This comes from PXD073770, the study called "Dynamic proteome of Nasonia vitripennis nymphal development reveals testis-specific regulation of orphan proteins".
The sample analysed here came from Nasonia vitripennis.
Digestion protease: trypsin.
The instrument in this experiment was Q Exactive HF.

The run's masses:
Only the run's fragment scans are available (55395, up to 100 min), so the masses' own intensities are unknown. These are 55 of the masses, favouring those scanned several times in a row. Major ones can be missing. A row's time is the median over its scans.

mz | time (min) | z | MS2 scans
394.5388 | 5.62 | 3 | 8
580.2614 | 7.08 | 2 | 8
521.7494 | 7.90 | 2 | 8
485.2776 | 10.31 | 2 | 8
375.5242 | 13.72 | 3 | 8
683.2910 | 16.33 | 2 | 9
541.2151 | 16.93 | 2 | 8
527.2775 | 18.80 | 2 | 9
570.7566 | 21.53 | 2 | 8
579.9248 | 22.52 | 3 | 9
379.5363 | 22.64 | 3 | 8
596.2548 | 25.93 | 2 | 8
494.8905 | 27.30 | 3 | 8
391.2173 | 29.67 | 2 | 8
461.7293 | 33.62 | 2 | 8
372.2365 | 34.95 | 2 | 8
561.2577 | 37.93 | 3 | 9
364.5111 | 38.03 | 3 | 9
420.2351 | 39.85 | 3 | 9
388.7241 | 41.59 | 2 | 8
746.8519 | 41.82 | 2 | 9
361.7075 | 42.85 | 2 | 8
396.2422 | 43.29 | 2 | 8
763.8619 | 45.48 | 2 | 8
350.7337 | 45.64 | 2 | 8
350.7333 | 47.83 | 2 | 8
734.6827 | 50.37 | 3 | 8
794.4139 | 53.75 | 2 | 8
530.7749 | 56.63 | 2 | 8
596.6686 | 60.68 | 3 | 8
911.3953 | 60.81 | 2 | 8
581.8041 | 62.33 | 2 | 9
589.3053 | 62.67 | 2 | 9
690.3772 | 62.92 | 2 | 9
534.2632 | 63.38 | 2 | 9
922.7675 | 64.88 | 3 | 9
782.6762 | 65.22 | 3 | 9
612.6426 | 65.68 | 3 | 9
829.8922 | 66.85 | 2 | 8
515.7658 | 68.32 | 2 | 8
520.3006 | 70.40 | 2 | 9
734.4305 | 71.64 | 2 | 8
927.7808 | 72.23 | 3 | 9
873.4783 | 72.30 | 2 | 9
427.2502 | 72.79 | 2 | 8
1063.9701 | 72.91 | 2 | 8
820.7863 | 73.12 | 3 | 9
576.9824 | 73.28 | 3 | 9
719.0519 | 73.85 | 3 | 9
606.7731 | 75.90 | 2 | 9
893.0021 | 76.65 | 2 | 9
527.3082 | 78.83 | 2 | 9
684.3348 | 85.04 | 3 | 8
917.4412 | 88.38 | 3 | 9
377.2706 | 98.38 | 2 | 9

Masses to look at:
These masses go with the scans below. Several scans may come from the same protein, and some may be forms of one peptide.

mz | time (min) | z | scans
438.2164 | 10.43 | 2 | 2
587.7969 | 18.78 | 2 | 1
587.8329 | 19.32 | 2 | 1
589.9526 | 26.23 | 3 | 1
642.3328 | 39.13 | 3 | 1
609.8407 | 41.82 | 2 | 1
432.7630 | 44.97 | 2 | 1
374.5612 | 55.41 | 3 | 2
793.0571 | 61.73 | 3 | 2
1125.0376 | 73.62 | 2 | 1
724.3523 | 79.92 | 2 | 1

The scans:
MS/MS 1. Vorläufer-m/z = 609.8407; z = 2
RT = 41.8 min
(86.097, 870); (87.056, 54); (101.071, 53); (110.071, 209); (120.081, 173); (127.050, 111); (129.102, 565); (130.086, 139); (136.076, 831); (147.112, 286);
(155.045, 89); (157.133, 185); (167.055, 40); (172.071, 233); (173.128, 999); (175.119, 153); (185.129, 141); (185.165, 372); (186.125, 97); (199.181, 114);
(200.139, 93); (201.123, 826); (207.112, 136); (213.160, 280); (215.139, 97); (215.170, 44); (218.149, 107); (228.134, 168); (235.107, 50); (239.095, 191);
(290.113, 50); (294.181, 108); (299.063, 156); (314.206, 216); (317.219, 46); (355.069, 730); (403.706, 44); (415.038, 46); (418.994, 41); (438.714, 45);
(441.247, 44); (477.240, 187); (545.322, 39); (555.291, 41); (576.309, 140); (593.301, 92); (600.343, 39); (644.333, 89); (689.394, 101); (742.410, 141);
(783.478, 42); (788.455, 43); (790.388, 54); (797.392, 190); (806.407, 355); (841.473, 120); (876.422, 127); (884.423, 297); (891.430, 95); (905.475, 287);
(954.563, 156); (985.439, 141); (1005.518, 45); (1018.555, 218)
Proposed sequence: TVIVNM(ox)VEVAK (prob. 99%)
From: Eukaryotic translation initiation factor 5 (A0A7M7QHD9)
Fragment assignments: y1 147.11, y2 218.15, y3 317.22, y5 545.32, y7 806.41, y7++ 403.71, y8 905.48, y9 1018.56, b2 201.12, b3 314.21, y1-H2O 129.10, y1-NH3 130.09, y2-H2O 200.14, y7-CH4SO 742.41, y8-CH4SO 841.47, y9-CH4SO 954.56, a2 173.13, immonium L/I 86.10, immonium N 87.06
Probably co-isolated: GNYSNQNFFK, charge 2, m/z 609.78; its peaks: b2 172.07, y2 294.18, y3 441.25, y4 555.29, y6 797.39, y7 884.42

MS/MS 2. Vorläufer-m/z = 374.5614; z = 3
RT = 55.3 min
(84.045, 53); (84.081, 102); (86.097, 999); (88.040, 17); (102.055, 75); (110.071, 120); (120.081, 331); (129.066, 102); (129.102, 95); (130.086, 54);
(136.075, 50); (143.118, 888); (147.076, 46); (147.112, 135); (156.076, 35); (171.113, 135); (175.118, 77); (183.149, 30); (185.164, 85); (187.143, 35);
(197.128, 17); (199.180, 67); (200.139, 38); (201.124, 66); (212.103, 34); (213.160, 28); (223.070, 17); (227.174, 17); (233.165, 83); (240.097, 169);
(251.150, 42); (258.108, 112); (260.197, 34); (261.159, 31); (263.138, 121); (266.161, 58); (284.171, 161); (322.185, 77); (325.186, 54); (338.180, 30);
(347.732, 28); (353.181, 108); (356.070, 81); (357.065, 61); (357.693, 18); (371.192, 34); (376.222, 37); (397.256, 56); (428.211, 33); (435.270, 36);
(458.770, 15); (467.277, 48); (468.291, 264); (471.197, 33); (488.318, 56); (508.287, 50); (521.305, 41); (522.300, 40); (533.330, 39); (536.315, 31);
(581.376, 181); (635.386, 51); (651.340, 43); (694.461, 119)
Proposed sequence: GIEQIIALHK (prob. 99%)
From: Eukaryotic translation initiation factor 5 (A0A7M7QHD9)
Fragment assignments: y1 147.11, y2 284.17, y3 397.26, y4 468.29, y5 581.38, y6 694.46, y6++ 347.73, b2 171.11, b4 428.21, y1-H2O 129.10, y1-NH3 130.09, y2-H2O 266.16, y8-H2O++ 467.28, a2 143.12, int. II-CO 199.18, int. II 227.17, int. EQ-H2O 240.10, int. LH 251.15, int. EQ 258.11, int. ALH 322.19, int. IEQ-H2O 353.18, int. IEQ 371.19, int. IALH 435.27, immonium E-H2O 84.05, immonium K-NH3 84.08, immonium L/I 86.10, immonium E 102.06, immonium H 110.07

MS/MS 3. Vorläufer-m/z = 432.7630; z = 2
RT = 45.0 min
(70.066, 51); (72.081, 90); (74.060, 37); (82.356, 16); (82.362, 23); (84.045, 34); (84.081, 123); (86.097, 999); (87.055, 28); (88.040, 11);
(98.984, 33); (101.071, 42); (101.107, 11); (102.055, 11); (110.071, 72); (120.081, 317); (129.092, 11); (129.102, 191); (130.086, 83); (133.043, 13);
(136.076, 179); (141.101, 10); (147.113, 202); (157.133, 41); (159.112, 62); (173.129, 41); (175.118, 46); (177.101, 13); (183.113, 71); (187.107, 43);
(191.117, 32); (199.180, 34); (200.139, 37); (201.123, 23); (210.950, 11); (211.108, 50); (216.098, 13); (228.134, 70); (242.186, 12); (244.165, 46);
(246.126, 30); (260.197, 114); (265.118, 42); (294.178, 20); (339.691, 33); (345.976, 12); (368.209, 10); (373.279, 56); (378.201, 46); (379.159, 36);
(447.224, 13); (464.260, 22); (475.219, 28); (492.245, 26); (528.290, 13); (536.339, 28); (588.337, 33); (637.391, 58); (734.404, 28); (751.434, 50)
Proposed sequence: LNTYILK (prob. 99%)
From: Eukaryotic translation initiation factor 5 (A0A7M7QHD9)
Fragment assignments: y1 147.11, y2 260.20, y3 373.28, y4 536.34, y5 637.39, y6 751.43, b2 228.13, b4 492.25, y1-H2O 129.10, y1-NH3 130.09, y2-H2O 242.19, y6-NH3 734.40, b2-NH3 211.11, b4-NH3 475.22, a2 200.14, int. NT 216.10, int. TY 265.12, int. TYI 378.20, int. NTY 379.16, immonium T 74.06, immonium K-NH3 84.08, immonium L/I 86.10, immonium N 87.06, immonium K 101.11, immonium Y 136.08

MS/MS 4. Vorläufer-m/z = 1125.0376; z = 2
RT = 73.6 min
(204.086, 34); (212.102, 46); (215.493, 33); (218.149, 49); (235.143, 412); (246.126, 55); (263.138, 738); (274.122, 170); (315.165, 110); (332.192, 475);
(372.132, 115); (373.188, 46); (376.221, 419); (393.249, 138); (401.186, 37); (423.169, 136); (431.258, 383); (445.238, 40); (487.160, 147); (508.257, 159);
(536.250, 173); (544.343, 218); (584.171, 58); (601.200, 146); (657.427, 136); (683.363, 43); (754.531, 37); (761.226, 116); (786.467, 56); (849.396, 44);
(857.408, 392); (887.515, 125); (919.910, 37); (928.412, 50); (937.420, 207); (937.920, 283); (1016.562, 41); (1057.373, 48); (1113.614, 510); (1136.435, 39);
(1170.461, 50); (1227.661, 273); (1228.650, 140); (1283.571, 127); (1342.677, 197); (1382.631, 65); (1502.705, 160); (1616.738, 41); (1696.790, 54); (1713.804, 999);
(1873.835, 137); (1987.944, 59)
Proposed sequence: YVLC(cam)PNC(cam)DNPETELLVNAK (prob. 99%)
From: Eukaryotic translation initiation factor 5 (A0A7M7QHD9)
Fragment assignments: y2 218.15, y3 332.19, y4 431.26, y5 544.34, y6 657.43, y7 786.47, y8 887.52, y9 1016.56, y10 1113.61, y11 1227.66, y12 1342.68, y13 1502.71, y14 1616.74, y15 1713.80, y15++ 857.41, y16 1873.84, y16++ 937.42, b2 263.14, b3 376.22, b4 536.25, b9 1136.44, y3-NH3 315.17, y15-NH3 1696.79, y16-H2O++ 928.41, a2 235.14, a4 508.26, int. PN 212.10, int. LC(cam)-CO 246.13, int. LC(cam) 274.12, int. C(cam)PN 372.13, int. VLC(cam) 373.19, int. PNC(cam)D 487.16, int. PNC(cam)DN 601.20, int. PETELL 683.36, y16++ isotope 937.92

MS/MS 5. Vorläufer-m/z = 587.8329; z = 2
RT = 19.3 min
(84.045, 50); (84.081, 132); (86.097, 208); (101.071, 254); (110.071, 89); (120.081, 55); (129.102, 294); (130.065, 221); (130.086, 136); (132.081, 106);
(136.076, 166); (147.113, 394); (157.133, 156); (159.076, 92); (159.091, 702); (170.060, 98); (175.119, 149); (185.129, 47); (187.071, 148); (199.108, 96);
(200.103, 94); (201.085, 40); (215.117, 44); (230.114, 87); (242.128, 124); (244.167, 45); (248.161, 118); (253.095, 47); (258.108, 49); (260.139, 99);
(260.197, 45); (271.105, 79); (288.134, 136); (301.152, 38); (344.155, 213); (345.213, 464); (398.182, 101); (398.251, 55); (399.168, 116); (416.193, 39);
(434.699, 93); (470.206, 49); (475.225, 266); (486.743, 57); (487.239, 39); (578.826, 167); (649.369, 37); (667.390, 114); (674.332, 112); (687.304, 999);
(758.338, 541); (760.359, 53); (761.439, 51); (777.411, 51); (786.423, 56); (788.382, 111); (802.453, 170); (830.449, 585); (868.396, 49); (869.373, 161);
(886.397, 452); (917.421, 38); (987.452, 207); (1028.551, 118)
Proposed sequence: AIGRPATYPTK (prob. 99%)
From: Eukaryotic translation initiation factor 5 (A0A7M7QHD9)
Fragment assignments: y1 147.11, y2 248.16, y3 345.21, y7 777.41, b2 185.13, b4 398.25, b7 667.39, b8 830.45, b10 1028.55, y1-H2O 129.10, y1-NH3 130.09, a2 157.13, a8 802.45, prec-H2O++ 578.83, immonium K-NH3 84.08, immonium L/I 86.10, immonium Y 136.08
Probably co-isolated: WTQAPDNGER, charge 2, m/z 587.27; its peaks: y1 175.12, b2 288.13, b3 416.19, y4 475.23, y6 687.30, y7 758.34, y8 886.40, y9 987.45

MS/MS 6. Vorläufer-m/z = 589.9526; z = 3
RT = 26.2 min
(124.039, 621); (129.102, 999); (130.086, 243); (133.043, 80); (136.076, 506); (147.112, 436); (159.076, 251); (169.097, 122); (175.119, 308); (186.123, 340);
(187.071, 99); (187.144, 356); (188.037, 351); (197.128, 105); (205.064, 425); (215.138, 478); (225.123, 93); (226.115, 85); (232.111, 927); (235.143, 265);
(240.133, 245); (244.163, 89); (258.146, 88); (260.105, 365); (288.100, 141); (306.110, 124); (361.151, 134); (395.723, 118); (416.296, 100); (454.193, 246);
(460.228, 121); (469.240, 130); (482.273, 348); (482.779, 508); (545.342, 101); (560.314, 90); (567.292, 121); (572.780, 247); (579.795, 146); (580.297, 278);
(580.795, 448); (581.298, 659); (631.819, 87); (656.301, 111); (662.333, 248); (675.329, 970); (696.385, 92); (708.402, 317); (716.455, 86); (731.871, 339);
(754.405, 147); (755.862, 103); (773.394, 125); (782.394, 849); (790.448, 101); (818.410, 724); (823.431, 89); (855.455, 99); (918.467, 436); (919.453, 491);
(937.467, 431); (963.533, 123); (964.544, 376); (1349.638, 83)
Proposed sequence: GM(ox)TISEDLDKTEKER (prob. 99%)
From: Eukaryotic translation initiation factor 5 (A0A7M7QHD9)
Fragment assignments: y1 175.12, y6 790.45, y6++ 395.72, y9++ 567.29, y10++ 631.82, y11 1349.64, y11++ 675.33, y12++ 731.87, y13++ 782.39, b2 205.06, b3 306.11, y13-H2O++ 773.39, b3-H2O 288.10

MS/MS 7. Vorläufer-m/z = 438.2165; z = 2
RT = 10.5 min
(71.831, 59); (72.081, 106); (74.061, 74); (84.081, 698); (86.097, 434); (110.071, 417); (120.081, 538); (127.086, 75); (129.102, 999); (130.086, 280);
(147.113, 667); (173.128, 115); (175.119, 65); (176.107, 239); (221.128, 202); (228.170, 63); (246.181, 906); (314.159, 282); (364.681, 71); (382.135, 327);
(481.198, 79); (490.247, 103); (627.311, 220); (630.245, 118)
Proposed sequence: FTHEDVK (prob. 99%)
From: Eukaryotic translation initiation factor 5 (A0A7M7QHD9)
Fragment assignments: y1 147.11, y2 246.18, y4 490.25, y5 627.31, y5++ 314.16, y6++ 364.68, b5 630.25, y1-H2O 129.10, y1-NH3 130.09, y2-H2O 228.17, a2 221.13, int. HED 382.14, immonium V 72.08, immonium T 74.06, immonium K-NH3 84.08, immonium H 110.07, immonium F 120.08

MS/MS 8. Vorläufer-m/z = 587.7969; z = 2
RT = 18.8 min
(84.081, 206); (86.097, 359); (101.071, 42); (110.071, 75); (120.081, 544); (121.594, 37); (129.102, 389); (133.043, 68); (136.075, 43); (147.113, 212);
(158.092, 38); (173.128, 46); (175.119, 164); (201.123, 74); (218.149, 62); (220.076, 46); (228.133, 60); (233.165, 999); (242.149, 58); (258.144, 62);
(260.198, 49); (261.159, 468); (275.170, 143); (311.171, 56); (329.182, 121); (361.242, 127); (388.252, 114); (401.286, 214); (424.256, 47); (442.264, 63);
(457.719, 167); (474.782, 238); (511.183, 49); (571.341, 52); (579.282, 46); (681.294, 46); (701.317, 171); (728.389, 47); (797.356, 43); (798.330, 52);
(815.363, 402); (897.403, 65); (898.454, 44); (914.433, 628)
Proposed sequence: FIVNGSHDASK (prob. 90%)
From: Eukaryotic translation initiation factor 5 (A0A7M7QHD9)
Fragment assignments: y1 147.11, y7 701.32, y8 815.36, y9 914.43, y9++ 457.72, b2 261.16, y1-H2O 129.10, y8-H2O 797.36, y8-NH3 798.33, y9-NH3 897.40, a2 233.17, prec-NH3++ 579.28, immonium K-NH3 84.08, immonium L/I 86.10, immonium H 110.07, immonium F 120.08

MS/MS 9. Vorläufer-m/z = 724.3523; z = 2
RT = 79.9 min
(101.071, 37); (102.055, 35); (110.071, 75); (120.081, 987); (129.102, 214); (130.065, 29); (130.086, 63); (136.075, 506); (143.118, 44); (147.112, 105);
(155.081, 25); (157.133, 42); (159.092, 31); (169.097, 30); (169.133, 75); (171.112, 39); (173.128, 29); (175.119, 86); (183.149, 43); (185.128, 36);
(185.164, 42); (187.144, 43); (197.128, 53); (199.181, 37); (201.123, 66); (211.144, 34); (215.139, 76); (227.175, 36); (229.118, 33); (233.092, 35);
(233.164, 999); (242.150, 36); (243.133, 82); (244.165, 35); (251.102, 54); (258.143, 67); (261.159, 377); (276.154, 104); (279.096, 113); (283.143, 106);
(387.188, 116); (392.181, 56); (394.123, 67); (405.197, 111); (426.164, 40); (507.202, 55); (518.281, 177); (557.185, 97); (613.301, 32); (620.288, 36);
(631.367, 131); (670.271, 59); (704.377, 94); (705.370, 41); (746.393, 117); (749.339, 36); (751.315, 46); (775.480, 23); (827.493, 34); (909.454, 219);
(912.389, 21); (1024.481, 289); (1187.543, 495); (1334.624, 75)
Proposed sequence: LFYDYDILEEK (prob. 99%)
From: Eukaryotic translation initiation factor 5 (A0A7M7QHD9)
Fragment assignments: y1 147.11, y2 276.15, y3 405.20, y4 518.28, y5 631.37, y6 746.39, y7 909.45, y8 1024.48, y9 1187.54, y10 1334.62, b2 261.16, y1-H2O 129.10, y1-NH3 130.09, y2-H2O 258.14, y3-H2O 387.19, a2 233.16, int. IL-CO 199.18, int. DI-CO 201.12, int. LE-CO 215.14, int. IL 227.18, int. DI 229.12, int. LE 243.13, int. YD-CO 251.10, int. YD 279.10, int. YDI 392.18, int. DYD 394.12, int. FYD 426.16, int. YDYD 557.19, immonium E 102.06, immonium F 120.08, immonium Y 136.08

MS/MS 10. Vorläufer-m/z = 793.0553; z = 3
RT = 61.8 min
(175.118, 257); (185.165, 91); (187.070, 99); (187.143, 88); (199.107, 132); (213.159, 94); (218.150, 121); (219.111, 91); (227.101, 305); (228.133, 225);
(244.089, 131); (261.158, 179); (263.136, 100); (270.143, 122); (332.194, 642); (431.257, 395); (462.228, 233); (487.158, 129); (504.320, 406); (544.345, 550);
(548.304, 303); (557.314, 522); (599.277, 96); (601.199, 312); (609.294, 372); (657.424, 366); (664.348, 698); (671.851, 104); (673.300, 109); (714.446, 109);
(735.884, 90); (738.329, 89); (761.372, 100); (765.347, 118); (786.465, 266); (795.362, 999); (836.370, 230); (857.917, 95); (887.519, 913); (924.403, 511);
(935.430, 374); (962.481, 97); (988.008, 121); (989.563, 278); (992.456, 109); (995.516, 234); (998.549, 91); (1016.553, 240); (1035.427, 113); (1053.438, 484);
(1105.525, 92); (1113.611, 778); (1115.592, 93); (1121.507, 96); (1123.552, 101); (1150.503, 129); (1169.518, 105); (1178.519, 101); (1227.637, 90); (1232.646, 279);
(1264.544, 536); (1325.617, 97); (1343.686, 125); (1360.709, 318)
Compared with scan 4, the neutral mass is about 128.08 Da heavier. Shared peaks include that scan's y4, y5, y6, y7, y8, y9, y10 and y11. Moved by the same mass: scan 4's b4 to 664.35 (b5 here), b9 to 1264.54 (b10 here).
Proposed sequence: KYVLC(cam)PNC(cam)DNPETELLVNAK (prob. 99%)
From: Eukaryotic translation initiation factor 5 (A0A7M7QHD9)
Fragment assignments: y2 218.15, y3 332.19, y4 431.26, y5 544.35, y6 657.42, y7 786.47, y8 887.52, y9 1016.55, y10 1113.61, y10++ 557.31, y11 1227.64, y12++ 671.85, b4 504.32, b5 664.35, b9 1150.50, b10 1264.54, y9-H2O 998.55, y10-H2O++ 548.30, int. VL-CO 185.17, int. PE-CO 199.11, int. VL 213.16, int. PE 227.10, int. PNC(cam)D 487.16, int. PNC(cam)DN 601.20

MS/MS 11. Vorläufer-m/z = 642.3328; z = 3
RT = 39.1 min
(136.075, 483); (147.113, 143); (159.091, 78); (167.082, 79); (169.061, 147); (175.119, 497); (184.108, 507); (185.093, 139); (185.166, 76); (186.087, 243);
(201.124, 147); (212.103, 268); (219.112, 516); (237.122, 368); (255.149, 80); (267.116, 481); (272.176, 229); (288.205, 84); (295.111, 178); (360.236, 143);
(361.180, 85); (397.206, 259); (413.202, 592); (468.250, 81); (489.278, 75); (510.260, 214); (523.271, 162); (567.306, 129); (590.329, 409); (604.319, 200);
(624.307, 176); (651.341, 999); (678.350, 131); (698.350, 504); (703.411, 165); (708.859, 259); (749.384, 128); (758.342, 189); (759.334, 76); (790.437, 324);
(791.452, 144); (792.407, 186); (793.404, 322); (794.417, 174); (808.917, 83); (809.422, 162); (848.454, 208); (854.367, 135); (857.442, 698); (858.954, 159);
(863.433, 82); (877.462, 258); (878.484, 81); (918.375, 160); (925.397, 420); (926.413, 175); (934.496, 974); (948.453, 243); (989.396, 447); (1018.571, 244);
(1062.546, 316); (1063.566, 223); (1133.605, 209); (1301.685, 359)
Proposed sequence: NPPSLDPAAQGSSLTEGKR (prob. 90%)
From: Eukaryotic translation initiation factor 5 (A0A7M7QHD9)
Fragment assignments: y1 175.12, y3 360.24, y4 489.28, y5 590.33, y6 703.41, y7 790.44, y8 877.46, y9 934.50, y10 1062.55, y11 1133.61, y11++ 567.31, y13 1301.69, y13++ 651.34, y14++ 708.86, y16++ 808.92, y17++ 857.44, y18+++ 604.32, b2 212.10, b6 624.31, b9 863.43, y10-NH3++ 523.27, a2 184.11, int. PS-H2O 167.08, int. PS 185.09, int. QG 186.09, int. SL 201.12, int. LDPA 397.21, int. PSLD 413.20, int. PPSLD 510.26

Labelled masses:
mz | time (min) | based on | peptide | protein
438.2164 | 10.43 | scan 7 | FTHEDVK | Eukaryotic translation initiation factor 5 (A0A7M7QHD9)
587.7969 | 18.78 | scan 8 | FIVNGSHDASK | Eukaryotic translation initiation factor 5 (A0A7M7QHD9)
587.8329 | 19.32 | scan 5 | AIGRPATYPTK | Eukaryotic translation initiation factor 5 (A0A7M7QHD9)
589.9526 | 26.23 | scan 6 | GM(ox)TISEDLDKTEKER | Eukaryotic translation initiation factor 5 (A0A7M7QHD9)
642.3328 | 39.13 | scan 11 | NPPSLDPAAQGSSLTEGKR | Eukaryotic translation initiation factor 5 (A0A7M7QHD9)
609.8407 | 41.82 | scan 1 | TVIVNM(ox)VEVAK | Eukaryotic translation initiation factor 5 (A0A7M7QHD9)
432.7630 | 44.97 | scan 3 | LNTYILK | Eukaryotic translation initiation factor 5 (A0A7M7QHD9)
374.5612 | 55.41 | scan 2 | GIEQIIALHK | Eukaryotic translation initiation factor 5 (A0A7M7QHD9)
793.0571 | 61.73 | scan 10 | KYVLC(cam)PNC(cam)DNPETELLVNAK | Eukaryotic translation initiation factor 5 (A0A7M7QHD9)
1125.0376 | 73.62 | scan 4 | YVLC(cam)PNC(cam)DNPETELLVNAK | Eukaryotic translation initiation factor 5 (A0A7M7QHD9)
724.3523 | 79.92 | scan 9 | LFYDYDILEEK | Eukaryotic translation initiation factor 5 (A0A7M7QHD9)

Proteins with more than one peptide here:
- Scans 1, 2, 3, 4, 5, 6, 7, 8, 9, 10 and 11: 11 peptides of Eukaryotic translation initiation factor 5 (A0A7M7QHD9). These scans cover residues 35-56, 75-85, 96-115, 138-163, 234-248, 311-317, 325-334 and 347-357 of its 450 residues.